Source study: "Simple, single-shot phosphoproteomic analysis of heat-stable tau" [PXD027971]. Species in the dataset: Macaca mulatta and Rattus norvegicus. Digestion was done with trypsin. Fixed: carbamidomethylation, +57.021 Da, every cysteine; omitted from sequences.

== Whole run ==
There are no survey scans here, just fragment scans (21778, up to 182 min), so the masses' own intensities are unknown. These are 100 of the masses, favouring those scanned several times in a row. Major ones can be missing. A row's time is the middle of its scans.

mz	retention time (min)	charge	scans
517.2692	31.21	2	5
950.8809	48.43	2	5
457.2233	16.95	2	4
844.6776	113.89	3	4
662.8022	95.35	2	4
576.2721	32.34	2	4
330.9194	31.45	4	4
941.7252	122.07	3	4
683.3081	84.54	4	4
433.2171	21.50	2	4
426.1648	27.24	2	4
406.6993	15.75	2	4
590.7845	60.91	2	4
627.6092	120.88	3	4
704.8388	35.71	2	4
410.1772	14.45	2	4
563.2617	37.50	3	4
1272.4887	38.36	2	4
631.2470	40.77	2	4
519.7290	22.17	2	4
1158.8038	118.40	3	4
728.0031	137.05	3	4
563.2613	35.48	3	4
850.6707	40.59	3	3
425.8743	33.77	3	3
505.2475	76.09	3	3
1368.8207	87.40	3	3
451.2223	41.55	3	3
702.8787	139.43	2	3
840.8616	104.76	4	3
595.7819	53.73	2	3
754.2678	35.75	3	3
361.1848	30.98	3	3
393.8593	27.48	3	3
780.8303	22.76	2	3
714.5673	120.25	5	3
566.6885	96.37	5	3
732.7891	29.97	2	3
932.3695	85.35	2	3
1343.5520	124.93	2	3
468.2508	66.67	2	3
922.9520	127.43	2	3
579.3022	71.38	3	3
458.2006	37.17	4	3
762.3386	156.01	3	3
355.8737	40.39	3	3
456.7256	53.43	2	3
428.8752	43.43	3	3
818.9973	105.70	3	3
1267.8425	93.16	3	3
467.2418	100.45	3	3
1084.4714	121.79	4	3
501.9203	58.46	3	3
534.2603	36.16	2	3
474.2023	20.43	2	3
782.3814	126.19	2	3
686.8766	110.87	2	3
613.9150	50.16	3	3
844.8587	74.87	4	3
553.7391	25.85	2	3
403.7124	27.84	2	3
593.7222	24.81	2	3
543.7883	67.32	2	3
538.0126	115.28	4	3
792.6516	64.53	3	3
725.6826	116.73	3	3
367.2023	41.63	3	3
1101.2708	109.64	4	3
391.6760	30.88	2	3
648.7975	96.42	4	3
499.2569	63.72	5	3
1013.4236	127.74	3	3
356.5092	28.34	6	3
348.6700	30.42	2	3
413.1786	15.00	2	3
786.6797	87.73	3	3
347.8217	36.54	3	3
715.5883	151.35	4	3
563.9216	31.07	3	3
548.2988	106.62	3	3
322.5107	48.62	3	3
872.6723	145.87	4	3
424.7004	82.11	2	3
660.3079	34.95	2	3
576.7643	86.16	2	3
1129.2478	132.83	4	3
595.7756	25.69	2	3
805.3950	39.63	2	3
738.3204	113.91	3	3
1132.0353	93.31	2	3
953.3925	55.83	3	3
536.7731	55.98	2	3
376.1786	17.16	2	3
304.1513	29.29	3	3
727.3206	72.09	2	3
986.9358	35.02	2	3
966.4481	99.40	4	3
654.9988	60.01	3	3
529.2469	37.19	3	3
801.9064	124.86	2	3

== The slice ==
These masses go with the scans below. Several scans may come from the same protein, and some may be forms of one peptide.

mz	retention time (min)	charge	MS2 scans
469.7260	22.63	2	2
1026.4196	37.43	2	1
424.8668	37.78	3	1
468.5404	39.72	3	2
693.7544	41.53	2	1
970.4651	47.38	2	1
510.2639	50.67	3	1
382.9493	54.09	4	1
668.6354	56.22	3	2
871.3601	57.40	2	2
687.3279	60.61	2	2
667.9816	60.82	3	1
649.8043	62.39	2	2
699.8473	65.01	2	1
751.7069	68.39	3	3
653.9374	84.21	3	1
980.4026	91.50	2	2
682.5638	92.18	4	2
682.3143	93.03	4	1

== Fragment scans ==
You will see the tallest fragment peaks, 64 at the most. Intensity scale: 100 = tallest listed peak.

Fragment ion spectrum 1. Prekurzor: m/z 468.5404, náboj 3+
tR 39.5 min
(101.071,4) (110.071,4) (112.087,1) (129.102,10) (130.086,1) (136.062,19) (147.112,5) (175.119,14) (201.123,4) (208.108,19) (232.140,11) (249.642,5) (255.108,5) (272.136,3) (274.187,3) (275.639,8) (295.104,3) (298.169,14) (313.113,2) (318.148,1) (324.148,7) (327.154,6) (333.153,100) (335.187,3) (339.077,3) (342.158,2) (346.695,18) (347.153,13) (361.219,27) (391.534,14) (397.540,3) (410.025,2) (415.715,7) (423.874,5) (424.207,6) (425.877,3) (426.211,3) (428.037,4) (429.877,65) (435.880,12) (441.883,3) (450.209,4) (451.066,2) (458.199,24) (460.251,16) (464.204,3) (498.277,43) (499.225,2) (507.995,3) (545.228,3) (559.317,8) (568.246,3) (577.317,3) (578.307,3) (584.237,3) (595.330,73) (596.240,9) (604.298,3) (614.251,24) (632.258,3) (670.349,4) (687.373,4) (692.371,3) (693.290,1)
Proposed peptide: DRGESS[+79.9663]PPHSVR
Conf.: highly likely
Other possibilities: n/a
Fragment ions: y5 595.330; y4 498.277; y3 361.219; b4 458.199; b6-H3PO4 614.251; y6 2+ 346.695; y1 175.119; y5 2+ 298.169; p-H3PO4 3+ 435.880; y4 2+ 249.642; b2-NH3 255.108; immonium H 110.071; b2 272.136; y5-NH3 578.307; y5-H2O 577.317; y2 274.187; b5 545.228; immonium R-NH3 112.087

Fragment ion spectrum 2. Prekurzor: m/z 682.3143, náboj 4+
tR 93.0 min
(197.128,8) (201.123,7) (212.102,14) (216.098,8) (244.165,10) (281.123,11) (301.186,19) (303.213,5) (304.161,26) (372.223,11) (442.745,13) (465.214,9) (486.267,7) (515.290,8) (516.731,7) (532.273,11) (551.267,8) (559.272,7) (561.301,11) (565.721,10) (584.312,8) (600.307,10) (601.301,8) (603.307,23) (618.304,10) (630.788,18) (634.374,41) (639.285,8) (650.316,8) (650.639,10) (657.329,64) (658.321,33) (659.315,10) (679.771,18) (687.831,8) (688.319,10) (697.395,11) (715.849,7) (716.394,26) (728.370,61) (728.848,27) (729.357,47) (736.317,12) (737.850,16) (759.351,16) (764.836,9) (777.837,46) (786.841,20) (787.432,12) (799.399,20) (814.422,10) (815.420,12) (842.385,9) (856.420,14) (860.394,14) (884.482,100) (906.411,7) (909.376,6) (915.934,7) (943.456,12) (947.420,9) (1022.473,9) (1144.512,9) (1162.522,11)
Proposed peptide: S[+79.9663]RSHTSEGAHLDITPNSGAAGNNAGPK
Conf.: less likely
Other possibilities: SRS[+79.9663]HTSEGAHLDITPNSGAAGNNAGPK, less likely; SRSHTS[+79.9663]EGAHLDITPNSGAAGNNAGPK, less likely; SRSHT[+79.9663]SEGAHLDITPNSGAAGNNAGPK, less likely
Fragment ions for the leading candidate: y7 657.329; y8 728.370; b14-H2O 2+ 777.837; b14 2+ 786.841; y9 799.399; y3 301.186; b12-H3PO4 2+ 630.788; b12 2+ 679.771; b14-H3PO4 2+ 737.850; y10 856.420; b13 2+ 736.317; y11 943.456; y4 372.223; b10 2+ 565.721; y2 244.165; y6 600.307; internal-SGA 216.098; b5-H3PO4 551.267; y5 486.267; b10-H3PO4 2+ 516.731
Likely co-fragmented peptide: KTDDVEATSSQPALALDER [z=3] - y2 304.161; y4 532.273; b5 559.272; y5 603.307; y6 716.394; b7 759.351; y7 787.432; b8 860.394; y8 884.482; b11 1162.522

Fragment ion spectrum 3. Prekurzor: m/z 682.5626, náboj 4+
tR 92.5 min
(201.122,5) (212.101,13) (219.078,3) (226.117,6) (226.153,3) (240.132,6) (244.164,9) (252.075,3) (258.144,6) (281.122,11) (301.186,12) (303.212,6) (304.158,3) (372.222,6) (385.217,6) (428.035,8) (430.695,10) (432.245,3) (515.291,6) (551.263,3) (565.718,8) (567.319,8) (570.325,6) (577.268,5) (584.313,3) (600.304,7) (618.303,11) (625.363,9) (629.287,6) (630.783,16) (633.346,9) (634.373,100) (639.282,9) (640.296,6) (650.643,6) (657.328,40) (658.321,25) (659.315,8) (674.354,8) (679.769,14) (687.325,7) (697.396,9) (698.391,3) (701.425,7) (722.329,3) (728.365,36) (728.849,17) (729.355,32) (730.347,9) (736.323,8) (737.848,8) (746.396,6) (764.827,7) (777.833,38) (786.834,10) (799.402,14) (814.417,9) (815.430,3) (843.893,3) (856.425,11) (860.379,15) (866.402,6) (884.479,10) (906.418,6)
Proposed peptide: S[+79.9663]RSHTSEGAHLDITPNSGAAGNNAGPK with an M+1 precursor
Conf.: about even
Other possibilities: SRS[+79.9663]HTSEGAHLDITPNSGAAGNNAGPK with an M+1 precursor, less likely; SRSHTS[+79.9663]EGAHLDITPNSGAAGNNAGPK with an M+1 precursor, less likely; SRSHT[+79.9663]SEGAHLDITPNSGAAGNNAGPK with an M+1 precursor, less likely
Fragment ions for the leading candidate: y7 657.328; b14-H2O 2+ 777.833; y8 728.365; b12-H3PO4 2+ 630.783; y9 799.402; b12 2+ 679.769; y3 301.186; y10 856.425; b14 2+ 786.834; y2 244.164; b14-H3PO4 2+ 737.848; b10 2+ 565.718; b13 2+ 736.323; y6 600.304; b13-H3PO4 2+ 687.325; internal-AGP 226.117; y4 372.222; y7-NH3 640.296; b5-H3PO4 551.263; y2-H2O 226.153

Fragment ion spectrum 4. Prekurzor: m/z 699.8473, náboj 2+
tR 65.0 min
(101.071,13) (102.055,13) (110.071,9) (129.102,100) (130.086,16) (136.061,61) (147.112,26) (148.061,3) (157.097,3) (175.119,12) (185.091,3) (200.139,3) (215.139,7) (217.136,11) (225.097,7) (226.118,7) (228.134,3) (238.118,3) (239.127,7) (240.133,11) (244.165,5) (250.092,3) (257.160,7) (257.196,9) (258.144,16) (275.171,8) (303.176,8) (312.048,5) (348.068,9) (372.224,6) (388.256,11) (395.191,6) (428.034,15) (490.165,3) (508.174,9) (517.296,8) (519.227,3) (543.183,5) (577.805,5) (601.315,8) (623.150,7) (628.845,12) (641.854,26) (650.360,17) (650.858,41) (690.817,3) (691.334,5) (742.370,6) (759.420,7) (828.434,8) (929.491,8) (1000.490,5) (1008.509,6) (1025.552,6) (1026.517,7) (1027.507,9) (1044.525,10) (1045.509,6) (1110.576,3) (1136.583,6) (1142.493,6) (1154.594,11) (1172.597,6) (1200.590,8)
Proposed peptide: KKDTS[+79.9663]LEELQK
Conf.: more likely than not
Other possibilities: KKDT[+79.9663]SLEELQK, less likely
Fragment ions for the leading candidate: y1-H2O 129.102; p-H3PO4 2+ 650.858; y1 147.112; y1-NH3 130.086; y2-NH3 258.144; immonium Q 101.071; immonium E 102.055; y3 388.256; b10-H3PO4 1154.594; y9-H3PO4 1044.525; b2 257.196; y2 275.171; y7-H3PO4 828.434; y4 517.296; y8-H3PO4 929.491; y2-H2O 257.160; y6 759.420; y10-H3PO4 1172.597; b3 372.224; y9 1142.493; p-NH3 2+ 691.334; b10-H3PO4 2+ 577.805

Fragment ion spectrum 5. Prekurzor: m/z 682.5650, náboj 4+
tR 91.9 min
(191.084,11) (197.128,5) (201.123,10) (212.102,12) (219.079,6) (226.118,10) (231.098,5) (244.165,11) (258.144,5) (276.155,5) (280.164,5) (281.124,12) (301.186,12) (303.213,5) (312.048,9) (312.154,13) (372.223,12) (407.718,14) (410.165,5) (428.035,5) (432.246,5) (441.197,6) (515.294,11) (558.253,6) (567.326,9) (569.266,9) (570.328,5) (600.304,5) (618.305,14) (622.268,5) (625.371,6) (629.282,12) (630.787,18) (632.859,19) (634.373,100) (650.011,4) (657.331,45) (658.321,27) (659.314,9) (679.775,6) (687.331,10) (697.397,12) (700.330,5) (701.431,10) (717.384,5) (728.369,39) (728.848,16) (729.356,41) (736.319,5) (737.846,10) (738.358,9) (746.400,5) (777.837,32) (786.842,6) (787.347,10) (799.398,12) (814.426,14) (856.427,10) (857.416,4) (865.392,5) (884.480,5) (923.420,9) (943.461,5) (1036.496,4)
Proposed peptide: S[+79.9663]RSHTSEGAHLDITPNSGAAGNNAGPK with an M+1 precursor
Conf.: about even
Other possibilities: SRS[+79.9663]HTSEGAHLDITPNSGAAGNNAGPK with an M+1 precursor, less likely; SRSHTS[+79.9663]EGAHLDITPNSGAAGNNAGPK with an M+1 precursor, less likely; SRSHT[+79.9663]SEGAHLDITPNSGAAGNNAGPK with an M+1 precursor, less likely
Fragment ions for the leading candidate: y7 657.331; y8 728.369; b14-H2O 2+ 777.837; b12-H3PO4 2+ 630.787; y9 799.398; y3 301.186; y4 372.223; y2 244.165; internal-AGP 226.118; b14-H3PO4 2+ 737.846; b14 2+ iso1 787.347; b13-H3PO4 2+ 687.331; y10 856.427; y13-NH3 2+ 569.266; b14 2+ 786.842; b12 2+ 679.775; b13 2+ 736.319; y6 600.304; y11 943.461; b11 2+ 622.268

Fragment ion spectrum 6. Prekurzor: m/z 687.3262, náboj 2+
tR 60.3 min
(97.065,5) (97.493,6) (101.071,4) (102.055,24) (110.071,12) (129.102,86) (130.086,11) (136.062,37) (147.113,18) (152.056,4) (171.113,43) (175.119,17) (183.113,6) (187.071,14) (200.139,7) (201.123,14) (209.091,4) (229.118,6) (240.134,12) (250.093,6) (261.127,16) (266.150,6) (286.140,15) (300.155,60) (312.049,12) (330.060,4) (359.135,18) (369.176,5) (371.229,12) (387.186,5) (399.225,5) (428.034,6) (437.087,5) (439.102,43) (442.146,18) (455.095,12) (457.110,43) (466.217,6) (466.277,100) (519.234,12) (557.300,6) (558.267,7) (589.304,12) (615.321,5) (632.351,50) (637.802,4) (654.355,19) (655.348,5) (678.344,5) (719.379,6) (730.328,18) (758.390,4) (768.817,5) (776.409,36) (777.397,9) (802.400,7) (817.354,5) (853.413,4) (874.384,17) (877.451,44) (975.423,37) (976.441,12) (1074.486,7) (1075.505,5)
Proposed peptide: LGEVTGSPS[+79.9663]PPPR
Conf.: almost certain
Other possibilities: n/a
Fragment ions: y4 466.277; b3 300.155; y6-H3PO4 632.351; y9-H3PO4 877.451; b2 171.113; y9 975.423; y8-H3PO4 776.409; immonium E 102.055; y6 730.328; y1 175.119; y8 874.384; internal-GEV 286.140; internal-GE 187.071; internal-VT 201.123; a4 371.229; y10 1074.486; internal-EV 229.118; y7-H3PO4 719.379; internal-VT-H2O 183.113; b6 557.300; y7 817.354; b4 399.225; internal-GEVT 387.186

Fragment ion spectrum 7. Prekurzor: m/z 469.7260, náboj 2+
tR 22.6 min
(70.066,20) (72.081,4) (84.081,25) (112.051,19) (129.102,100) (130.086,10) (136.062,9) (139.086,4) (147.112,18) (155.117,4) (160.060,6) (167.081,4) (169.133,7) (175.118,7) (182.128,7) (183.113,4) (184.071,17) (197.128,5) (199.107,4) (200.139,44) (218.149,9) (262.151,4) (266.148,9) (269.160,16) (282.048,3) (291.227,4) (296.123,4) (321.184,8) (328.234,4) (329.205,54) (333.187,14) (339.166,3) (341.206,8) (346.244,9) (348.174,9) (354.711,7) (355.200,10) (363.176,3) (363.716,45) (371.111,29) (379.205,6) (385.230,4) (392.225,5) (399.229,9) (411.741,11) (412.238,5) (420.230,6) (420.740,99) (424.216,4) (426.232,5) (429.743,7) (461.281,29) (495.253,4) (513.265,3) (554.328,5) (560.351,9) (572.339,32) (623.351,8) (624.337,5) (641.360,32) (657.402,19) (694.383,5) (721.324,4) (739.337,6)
Proposed peptide: GGS[+79.9663]PVKASR
Conf.: almost certain
Other possibilities: n/a
Fragment ions: p-H3PO4 2+ 420.740; y6 2+ 329.205; y7-H3PO4 2+ 363.716; y4 461.281; immonium K-NH3 84.081; immonium P 70.066; y6 657.402; b3-H3PO4 184.071; y3 333.187; y5 560.351; y1 175.118; y8-H3PO4 2+ 392.225; y2 262.151; immonium V 72.081; b3 282.048

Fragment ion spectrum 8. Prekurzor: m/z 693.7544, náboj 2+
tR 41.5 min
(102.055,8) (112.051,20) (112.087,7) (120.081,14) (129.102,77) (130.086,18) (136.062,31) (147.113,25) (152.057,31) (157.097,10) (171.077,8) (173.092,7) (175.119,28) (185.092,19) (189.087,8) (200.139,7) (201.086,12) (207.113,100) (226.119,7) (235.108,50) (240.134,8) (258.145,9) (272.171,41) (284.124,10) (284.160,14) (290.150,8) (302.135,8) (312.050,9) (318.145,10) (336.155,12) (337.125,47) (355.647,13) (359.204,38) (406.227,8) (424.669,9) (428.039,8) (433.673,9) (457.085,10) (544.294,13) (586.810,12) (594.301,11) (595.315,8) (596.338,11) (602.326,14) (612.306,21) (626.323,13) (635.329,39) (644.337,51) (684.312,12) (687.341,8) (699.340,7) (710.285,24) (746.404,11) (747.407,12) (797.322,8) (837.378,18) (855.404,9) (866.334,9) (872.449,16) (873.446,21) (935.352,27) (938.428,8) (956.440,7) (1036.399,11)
Proposed peptide: SFTSS[+79.9663]SPSS[+79.9663]PSR
Conf.: more likely than not
Other possibilities: SFTSS[+79.9663]SPS[+79.9663]SPSR, less likely; SFTS[+79.9663]SSPSS[+79.9663]PSR, less likely
Fragment ions for the leading candidate: a2 207.113; b2 235.108; y3 359.204; y1 175.119; y6 710.285; y6-H3PO4 612.306; immonium F 120.081; y6 2+ 355.647; b3 336.155; b3-H2O 318.145; y8-H3PO4 866.334; y8-H3PO4 2+ 433.673; y7 797.322; y7-H3PO4 699.340; immonium R-NH3 112.087

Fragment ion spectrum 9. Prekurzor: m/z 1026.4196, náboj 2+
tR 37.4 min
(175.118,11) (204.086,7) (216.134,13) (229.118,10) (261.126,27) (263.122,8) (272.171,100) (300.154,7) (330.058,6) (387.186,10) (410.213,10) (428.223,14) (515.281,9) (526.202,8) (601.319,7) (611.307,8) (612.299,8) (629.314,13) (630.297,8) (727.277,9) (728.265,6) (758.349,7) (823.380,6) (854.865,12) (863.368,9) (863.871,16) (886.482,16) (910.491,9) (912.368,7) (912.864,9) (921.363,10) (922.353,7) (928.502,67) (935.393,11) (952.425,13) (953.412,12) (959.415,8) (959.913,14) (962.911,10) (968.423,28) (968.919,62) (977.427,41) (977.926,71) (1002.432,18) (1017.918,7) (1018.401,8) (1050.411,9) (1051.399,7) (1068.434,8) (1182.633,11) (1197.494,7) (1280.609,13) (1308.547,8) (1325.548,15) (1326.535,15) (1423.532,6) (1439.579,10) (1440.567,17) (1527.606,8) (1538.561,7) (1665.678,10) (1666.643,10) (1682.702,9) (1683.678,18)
Proposed peptide: IDASKNEEDEGHSNSS[+79.9663]PR
Conf.: highly likely
Other possibilities: n/a
Fragment ions: y2 272.171; p-H3PO4 2+ iso1 977.926; p-H3PO4 2+ 977.427; b9 1002.432; y16-H3PO4 2+ iso1 863.871; b12 1325.548; y4-H3PO4 428.223; y9-H3PO4 952.425; b6 629.314; y1 175.118; y13-H3PO4 1439.579; b2 229.118; y8 921.363; y14 1665.678; b4 387.186; y16-H3PO4 2+ 863.368; b16-H3PO4 1682.702; y16 2+ iso1 912.864; y9 1050.411; b5 515.281; y6 727.277; y4 526.202; b6-H2O 611.307; b6-NH3 612.299; b12-NH3 1308.547; b3 300.154; p-NH3 2+ 1017.918; y16 2+ 912.368; y8-H3PO4 823.380; y12 1423.532

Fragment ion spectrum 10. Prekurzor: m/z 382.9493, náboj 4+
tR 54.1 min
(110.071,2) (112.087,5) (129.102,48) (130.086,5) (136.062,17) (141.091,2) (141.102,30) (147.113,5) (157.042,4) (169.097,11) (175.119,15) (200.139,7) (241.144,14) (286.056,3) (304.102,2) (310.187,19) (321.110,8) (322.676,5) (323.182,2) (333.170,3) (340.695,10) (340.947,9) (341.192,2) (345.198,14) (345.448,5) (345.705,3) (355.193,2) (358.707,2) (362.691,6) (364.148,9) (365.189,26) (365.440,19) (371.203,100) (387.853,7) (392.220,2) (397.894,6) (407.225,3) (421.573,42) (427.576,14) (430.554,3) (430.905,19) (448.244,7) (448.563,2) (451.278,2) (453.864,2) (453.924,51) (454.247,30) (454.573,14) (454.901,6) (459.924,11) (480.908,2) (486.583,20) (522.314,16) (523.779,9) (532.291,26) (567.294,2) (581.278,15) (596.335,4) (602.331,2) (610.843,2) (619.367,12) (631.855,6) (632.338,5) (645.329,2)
Proposed peptide: APAKPRS[+79.9663]PPRSER
Conf.: almost certain
Other possibilities: n/a
Fragment ions: y6 2+ 371.203; a2 141.102; y12 4+ 365.189; y9-H3PO4 2+ 532.291; y12 3+ 486.583; y12 4+ iso1 365.440; y9 2+ 581.278; y1 175.119; b2 169.097; y9 3+ 387.853; y6-NH3 2+ 362.691; y11-H3PO4 2+ 631.855; y5 2+ 322.676; immonium R-NH3 112.087; y10-H3PO4 2+ 596.335; b7-H3PO4 2+ 345.705; y10 3+ 430.554; y10 2+ 645.329; internal-PRS 341.192; internal-PRS-H2O 323.182

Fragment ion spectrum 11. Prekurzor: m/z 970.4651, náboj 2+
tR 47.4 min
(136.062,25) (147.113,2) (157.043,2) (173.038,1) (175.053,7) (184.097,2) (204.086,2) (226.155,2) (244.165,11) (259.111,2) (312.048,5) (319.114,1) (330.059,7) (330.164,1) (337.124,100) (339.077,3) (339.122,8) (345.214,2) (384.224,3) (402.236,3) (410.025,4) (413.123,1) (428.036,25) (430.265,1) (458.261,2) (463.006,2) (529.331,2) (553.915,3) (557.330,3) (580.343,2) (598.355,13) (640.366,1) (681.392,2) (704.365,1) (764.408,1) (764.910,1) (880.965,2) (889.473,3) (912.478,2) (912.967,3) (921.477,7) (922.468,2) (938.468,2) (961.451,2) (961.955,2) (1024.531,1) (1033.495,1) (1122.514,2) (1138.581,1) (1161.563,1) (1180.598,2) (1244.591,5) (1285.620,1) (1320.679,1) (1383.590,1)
Proposed peptide: KTEVVM[+15.9949]NSQQT[+79.9663]PVGTPK
Conf.: almost certain
Other possibilities: n/a
Fragment ions: y6 598.355; y2 244.165; p-H3PO4 2+ 921.477; b11-H3PO4 1244.591; y4-H2O 384.224; b5 557.330; y4 402.236; y2-H2O 226.155; b4 458.261; p-NH3 2+ 961.955; y6-H2O 580.343; y7-H3PO4 681.392; p-CH4SO 2+ 938.468; a5 529.331; p-H2O 2+ 961.451; y1 147.113; y10 1122.514; y3 345.214; b10 1161.563; y11-H3PO4 1138.581; internal-TEV 330.164; b6-CH4SO 640.366; b9 1033.495; a4 430.265; y12 1383.590; y12-H3PO4 1285.620; b6 704.365; y10-H3PO4 1024.531

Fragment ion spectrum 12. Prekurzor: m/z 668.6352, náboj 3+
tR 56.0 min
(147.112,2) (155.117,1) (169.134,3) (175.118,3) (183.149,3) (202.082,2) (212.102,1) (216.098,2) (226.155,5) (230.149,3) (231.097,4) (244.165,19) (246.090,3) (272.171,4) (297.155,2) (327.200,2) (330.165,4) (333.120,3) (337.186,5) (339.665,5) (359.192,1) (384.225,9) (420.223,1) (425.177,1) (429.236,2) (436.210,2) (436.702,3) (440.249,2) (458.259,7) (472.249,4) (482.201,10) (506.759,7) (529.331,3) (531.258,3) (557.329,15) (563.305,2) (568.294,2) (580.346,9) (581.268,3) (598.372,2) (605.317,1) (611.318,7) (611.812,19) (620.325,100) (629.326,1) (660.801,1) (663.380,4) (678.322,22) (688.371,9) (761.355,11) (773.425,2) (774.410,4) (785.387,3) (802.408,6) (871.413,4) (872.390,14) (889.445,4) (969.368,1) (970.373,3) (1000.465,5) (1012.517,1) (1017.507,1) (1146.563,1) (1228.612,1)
Against scan 11, the neutral mass is about 63.97 Da heavier. Recurring here: scan 11's b4, b5, y1 and y2.
Proposed peptide: KTEVVMNSQQT[+79.9663]PVGT[+79.9663]PK
Conf.: almost certain
Other possibilities: n/a
Fragment ions: y6 678.322; y2 244.165; b5 557.329; y7-H3PO4 761.355; y4 482.201; b6 688.371; y6-H3PO4 580.346; y4-H3PO4 384.225; b4 458.259; b7 802.408; y6 2+ 339.665; y2-H2O 226.155; b9-NH3 1000.465; b8 889.445; internal-TEV 330.165; y8-NH3 970.373; internal-MNS 333.120; b2 230.149; a5 529.331; y5 581.268; b7-NH3 785.387; y3-H3PO4 327.200; internal-TEVV 429.236; y1 147.112; b4-H2O 440.249; b9 1017.507; y3 425.177; b11-H3PO4 1228.612; b3 359.192

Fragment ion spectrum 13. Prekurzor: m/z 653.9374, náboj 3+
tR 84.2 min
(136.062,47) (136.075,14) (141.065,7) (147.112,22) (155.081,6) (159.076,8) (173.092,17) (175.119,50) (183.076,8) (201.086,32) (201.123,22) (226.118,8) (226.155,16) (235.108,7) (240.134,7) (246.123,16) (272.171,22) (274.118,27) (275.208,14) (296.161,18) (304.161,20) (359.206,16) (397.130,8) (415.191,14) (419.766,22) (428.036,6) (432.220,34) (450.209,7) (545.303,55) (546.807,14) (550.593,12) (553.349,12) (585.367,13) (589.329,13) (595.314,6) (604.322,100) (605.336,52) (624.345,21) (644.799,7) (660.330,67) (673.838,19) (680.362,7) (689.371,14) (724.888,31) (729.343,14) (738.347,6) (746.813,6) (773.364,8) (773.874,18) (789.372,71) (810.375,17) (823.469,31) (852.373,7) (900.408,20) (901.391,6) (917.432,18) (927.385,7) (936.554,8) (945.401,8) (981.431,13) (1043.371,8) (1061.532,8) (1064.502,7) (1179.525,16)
Proposed peptide: GTDDS[+79.9663]PKDFQEDLQER
Conf.: almost certain
Other possibilities: n/a
Fragment ions: y6 789.372; y5 660.330; y4 545.303; y1 175.119; y3 432.220; y2 304.161; y7-NH3 900.408; y7 917.432; y9 1179.525; y3-NH3 415.191; b2 159.076; b9-H3PO4 945.401; b9 1043.371; y8 1064.502; b2-H2O 141.065; y14-H3PO4 2+ 852.373; y7-H2O 2+ 450.209

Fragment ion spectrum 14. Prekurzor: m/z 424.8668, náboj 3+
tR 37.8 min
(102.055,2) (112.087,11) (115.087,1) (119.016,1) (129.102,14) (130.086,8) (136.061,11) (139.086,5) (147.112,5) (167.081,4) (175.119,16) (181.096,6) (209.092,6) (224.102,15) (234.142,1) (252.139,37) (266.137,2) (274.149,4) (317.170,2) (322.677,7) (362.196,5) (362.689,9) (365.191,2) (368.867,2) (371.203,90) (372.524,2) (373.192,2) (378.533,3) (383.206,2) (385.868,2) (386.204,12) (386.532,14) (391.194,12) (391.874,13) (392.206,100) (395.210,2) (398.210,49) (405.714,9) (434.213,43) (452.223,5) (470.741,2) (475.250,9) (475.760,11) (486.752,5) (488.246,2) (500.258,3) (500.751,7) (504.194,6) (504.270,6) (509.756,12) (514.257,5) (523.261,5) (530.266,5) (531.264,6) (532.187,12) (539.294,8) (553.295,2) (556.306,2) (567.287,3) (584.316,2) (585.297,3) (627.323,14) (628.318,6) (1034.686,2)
Proposed peptide: [-17.0265]-QPRS[+79.9663]PPRSER
Conf.: almost certain
Other possibilities: n/a
Fragment ions: p-H3PO4 3+ 392.206; y6 2+ 371.203; b4-H3PO4 434.213; y1 175.119; y5-NH3 627.323; y3 391.194; b4 532.187; immonium R-NH3 112.087; y6-NH3 2+ 362.689; y7-H3PO4 2+ 405.714; y5 2+ 322.677; b9-H3PO4 2+ 500.751; a2 181.096; a4 504.194; b5-H3PO4 531.264; b6-H3PO4 628.318; b2 209.092; y4-NH3 530.266; y6-H2O 2+ 362.196; y4 2+ 274.149; internal-PPRSE 567.287; b5-H3PO4 2+ 266.137; b3 365.191; immonium E 102.055

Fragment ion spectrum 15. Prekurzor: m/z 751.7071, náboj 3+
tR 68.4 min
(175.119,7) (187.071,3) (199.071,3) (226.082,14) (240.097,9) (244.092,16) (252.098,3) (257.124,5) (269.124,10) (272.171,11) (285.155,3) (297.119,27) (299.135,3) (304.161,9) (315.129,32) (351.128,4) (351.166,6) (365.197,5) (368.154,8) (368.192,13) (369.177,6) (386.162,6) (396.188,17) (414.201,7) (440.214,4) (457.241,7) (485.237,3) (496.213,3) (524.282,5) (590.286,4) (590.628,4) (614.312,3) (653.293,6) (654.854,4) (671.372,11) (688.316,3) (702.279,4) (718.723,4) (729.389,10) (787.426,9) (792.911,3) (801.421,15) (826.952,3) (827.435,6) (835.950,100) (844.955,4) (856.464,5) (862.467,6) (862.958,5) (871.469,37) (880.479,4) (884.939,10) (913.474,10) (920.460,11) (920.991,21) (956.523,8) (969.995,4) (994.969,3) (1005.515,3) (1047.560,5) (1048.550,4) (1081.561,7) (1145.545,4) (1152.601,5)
Proposed peptide: ENAVAPS[+79.9663]PVRAPAPSPAKEER
Conf.: almost certain
Other possibilities: n/a
Fragment ions: y16-H3PO4 2+ 835.950; y17-H3PO4 2+ 871.469; b3 315.129; b3-H2O 297.119; b4-H2O 396.188; b2 244.092; b2-H2O 226.082; y17 2+ 920.460; y8 913.474; y16 2+ 884.939; y6 729.389; y15-H3PO4 2+ 787.426; y2 304.161; y19-H3PO4 2+ 956.523; b4 414.201; y8 2+ 457.241; y1 175.119; y10 1081.561; y6 2+ 365.197; y11 1152.601; y12 2+ 654.854; y18 2+ 969.995; internal-NAV 285.155; b5 485.237; y19 2+ 1005.515; internal-PS[+79.9663]PVRA 688.316

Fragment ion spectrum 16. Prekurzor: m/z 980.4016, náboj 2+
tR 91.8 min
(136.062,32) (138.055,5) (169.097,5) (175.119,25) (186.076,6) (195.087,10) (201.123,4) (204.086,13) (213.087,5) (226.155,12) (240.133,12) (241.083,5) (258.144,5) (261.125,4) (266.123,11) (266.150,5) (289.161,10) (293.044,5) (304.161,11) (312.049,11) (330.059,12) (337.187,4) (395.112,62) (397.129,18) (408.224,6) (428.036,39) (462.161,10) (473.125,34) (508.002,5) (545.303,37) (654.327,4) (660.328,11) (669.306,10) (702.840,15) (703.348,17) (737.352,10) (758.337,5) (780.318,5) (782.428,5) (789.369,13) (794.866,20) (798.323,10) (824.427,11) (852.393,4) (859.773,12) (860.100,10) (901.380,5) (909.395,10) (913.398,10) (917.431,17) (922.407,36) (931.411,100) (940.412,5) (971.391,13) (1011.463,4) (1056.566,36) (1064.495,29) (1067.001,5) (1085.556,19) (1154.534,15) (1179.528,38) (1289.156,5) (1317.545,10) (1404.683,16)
Same neutral mass as scan 13, in a different charge state, but 8 min later. The peaks in common include that scan's y1, y2, y4, y5, y6, y7, y8 and y9.
Proposed peptide: GTDDS[+79.9663]PKDFQEDLQER
Conf.: almost certain
Other possibilities: n/a
Fragment ions: p-H3PO4 2+ 931.411; y9 1179.528; y4 545.303; y8 1064.495; y1 175.119; y13-H3PO4 2+ 794.866; y11 2+ iso1 703.348; y7 917.431; y11 1404.683; y11 2+ 702.840; p-H2O 2+ 971.391; y6 789.369; internal-PK 226.155; y5 660.328; y2 304.161; b8-H3PO4 798.323; y12-H3PO4 2+ 737.352; y14 2+ 901.380; y14-H3PO4 2+ 852.393

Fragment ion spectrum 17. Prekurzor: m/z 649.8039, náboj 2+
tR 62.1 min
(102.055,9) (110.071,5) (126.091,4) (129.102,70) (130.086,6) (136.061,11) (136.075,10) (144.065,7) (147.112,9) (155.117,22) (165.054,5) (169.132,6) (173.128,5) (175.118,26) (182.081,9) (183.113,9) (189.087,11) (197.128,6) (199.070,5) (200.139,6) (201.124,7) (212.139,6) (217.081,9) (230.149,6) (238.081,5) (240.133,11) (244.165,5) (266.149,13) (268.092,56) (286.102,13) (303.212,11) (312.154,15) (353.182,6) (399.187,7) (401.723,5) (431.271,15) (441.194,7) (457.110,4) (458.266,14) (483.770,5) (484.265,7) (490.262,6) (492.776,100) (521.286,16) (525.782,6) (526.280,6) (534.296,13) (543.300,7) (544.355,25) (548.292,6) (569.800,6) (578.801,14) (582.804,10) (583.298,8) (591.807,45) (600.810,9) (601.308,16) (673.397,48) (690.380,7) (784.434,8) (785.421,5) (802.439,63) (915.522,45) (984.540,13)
Proposed peptide: DTS[+79.9663]LEELQKR
Conf.: almost certain
Other possibilities: n/a
Fragment ions: y8-H3PO4 2+ 492.776; y6 802.439; y5 673.397; y7 915.522; y1 175.118; y4 544.355; y3 431.271; y7 2+ 458.266; b3-H3PO4 286.102; y8-H3PO4 984.540; y2 303.212; a2 189.087; p-H3PO4 2+ 600.810; b2 217.081; immonium E 102.055; y6-H2O 784.434; y9-H3PO4 2+ 543.300; b4-H3PO4 399.187; y6 2+ 401.723; y6-NH3 785.421; b2-H2O 199.070

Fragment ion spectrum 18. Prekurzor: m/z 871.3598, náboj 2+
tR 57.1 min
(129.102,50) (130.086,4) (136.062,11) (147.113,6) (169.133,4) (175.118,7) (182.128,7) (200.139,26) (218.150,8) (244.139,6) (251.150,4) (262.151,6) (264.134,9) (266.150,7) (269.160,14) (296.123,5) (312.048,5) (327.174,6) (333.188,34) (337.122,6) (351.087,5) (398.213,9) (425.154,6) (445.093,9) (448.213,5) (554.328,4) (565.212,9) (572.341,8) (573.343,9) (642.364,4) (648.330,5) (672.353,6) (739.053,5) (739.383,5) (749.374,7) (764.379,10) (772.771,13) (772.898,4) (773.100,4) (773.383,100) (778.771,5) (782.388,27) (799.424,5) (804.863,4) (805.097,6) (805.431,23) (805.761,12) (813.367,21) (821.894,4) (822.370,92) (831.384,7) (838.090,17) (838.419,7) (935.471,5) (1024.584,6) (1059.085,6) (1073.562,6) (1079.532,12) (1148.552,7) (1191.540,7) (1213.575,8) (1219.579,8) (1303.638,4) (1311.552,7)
Proposed peptide: SRT[+79.9663]AS[+79.9663]GSSVTSLDGTR
Conf.: about even
Other possibilities: S[+79.9663]RTAS[+79.9663]GSSVTSLDGTR, about even
Fragment ions for the leading candidate: p-H3PO4 2+ 822.370; y3 333.188; y11 1079.532; b5-H3PO4 565.212; b4-H3PO4 398.213; y13-H3PO4 1219.579; y12-H3PO4 1148.552; b13-H3PO4 1311.552; y1 175.118; y7 749.374; b3-H3PO4 327.174; b2 244.139; b3 425.154; y6 648.330; y4 448.213; y9 935.471

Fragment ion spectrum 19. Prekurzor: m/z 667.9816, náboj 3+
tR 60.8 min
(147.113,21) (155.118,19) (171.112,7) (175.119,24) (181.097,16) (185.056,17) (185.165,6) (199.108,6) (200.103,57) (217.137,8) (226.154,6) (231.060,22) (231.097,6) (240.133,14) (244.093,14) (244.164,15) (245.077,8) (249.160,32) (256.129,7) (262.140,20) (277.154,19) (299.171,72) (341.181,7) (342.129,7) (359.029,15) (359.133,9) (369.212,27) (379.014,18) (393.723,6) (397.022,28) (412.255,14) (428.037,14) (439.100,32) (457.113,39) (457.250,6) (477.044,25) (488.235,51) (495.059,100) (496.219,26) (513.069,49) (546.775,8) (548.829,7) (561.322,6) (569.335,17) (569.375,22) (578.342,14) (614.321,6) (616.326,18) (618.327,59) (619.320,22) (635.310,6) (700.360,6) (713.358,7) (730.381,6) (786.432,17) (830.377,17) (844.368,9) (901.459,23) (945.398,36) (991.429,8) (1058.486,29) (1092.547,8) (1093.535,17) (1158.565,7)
Proposed peptide: unidentified

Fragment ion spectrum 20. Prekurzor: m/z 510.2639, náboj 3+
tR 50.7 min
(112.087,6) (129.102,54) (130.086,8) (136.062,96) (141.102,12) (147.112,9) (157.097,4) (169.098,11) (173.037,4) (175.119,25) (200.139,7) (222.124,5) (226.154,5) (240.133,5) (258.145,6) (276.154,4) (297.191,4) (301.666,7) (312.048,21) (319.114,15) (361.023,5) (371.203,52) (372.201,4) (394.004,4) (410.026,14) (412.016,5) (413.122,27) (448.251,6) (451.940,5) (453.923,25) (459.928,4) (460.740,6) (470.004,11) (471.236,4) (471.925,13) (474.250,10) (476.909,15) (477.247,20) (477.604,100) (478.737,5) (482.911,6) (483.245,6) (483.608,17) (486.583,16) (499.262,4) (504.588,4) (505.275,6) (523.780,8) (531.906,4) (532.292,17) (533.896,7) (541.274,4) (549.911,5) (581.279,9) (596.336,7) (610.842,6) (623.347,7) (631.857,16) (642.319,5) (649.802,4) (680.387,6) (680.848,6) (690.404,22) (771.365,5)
Same neutral mass as scan 10, at another charge, but 3 min earlier. Recurring here: that scan's b2, y1, y6 2+, y9 2+ and y12 3+.
Proposed peptide: APAKPRS[+79.9663]PPRSER
Conf.: almost certain
Other possibilities: n/a
Fragment ions: p-H3PO4 3+ 477.604; y6 2+ 371.203; y1 175.119; b7-H3PO4 690.404; y9-H3PO4 2+ 532.292; y12 3+ 486.583; y11-H3PO4 2+ 631.857; a2 141.102; b2 169.098; y9 2+ 581.279; y10-H3PO4 2+ 596.336; b5-NH3 448.251; y12-H3PO4 2+ 680.387; immonium R-NH3 112.087; y11 2+ 680.848; internal-PRS[+79.9663]PPR 771.365; b3 240.133; b3-H2O 222.124; internal-PAK 297.191; p-NH3 3+ 504.588

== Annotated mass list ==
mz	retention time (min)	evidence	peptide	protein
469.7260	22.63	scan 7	GGS[+79.9663]PVKASR	MOBP
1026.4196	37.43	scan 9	IDASKNEEDEGHSNSS[+79.9663]PR	HNRNPD
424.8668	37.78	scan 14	[-17.0265]-QPRS[+79.9663]PPRSER	MOBP
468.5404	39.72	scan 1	DRGESS[+79.9663]PPHSVR	Paternally-expressed gene 3 protein (G7NNX9)
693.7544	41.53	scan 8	SFTSS[+79.9663]SPSS[+79.9663]PSR (site uncertain)	SORBS2
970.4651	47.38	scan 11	KTEVVM[+15.9949]NSQQT[+79.9663]PVGTPK	PALM
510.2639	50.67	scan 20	APAKPRS[+79.9663]PPRSER	MOBP
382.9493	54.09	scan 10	APAKPRS[+79.9663]PPRSER	MOBP
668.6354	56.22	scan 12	KTEVVMNSQQT[+79.9663]PVGT[+79.9663]PK	PALM
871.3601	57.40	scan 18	SRT[+79.9663]AS[+79.9663]GSSVTSLDGTR (site uncertain)	Uncharacterized protein (G7N056)
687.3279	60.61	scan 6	LGEVTGSPS[+79.9663]PPPR	SORBS2
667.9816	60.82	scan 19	unlabelled	-
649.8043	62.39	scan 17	DTS[+79.9663]LEELQKR	STMN3
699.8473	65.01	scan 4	KKDTS[+79.9663]LEELQK (site uncertain)	STMN3
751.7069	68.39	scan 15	ENAVAPS[+79.9663]PVRAPAPSPAKEER	PALM
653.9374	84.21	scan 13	GTDDS[+79.9663]PKDFQEDLQER	TCEAL6
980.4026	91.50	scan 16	GTDDS[+79.9663]PKDFQEDLQER	TCEAL6
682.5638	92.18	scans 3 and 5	S[+79.9663]RSHTSEGAHLDITPNSGAAGNNAGPK with an M+1 precursor (site uncertain)	Uncharacterized protein (G7N056)
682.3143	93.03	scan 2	S[+79.9663]RSHTSEGAHLDITPNSGAAGNNAGPK (site uncertain)	Uncharacterized protein (G7N056)

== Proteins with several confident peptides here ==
- Scans 2, 3, 5 and 18: 2 peptides of Uncharacterized protein (EGK_19291, G7N056). These scans cover residues 346-361 and 372-398 of its 404 residues.
- Scans 4 and 17: 2 peptides of Stathmin (STMN3, F6V0C3). These scans cover residues 81-92 of its 184 residues.
- Scans 6 and 8: 2 peptides of Sorbin and SH3 domain containing 2 (SORBS2, A0A5F7ZCW2). These scans cover residues 536-548 and 650-661 of its 1246 residues.
- Scans 7, 10, 14 and 20: 3 peptides of Myelin associated oligodendrocyte basic protein (MOBP, A0A5F7ZX26). These scans cover residues 93-115 and 163-171 of its 183 residues.
- Scans 11, 12 and 15: 2 peptides of Paralemmin-1 (PALM, A0A1D5QN16). These scans cover residues 110-147 of its 387 residues.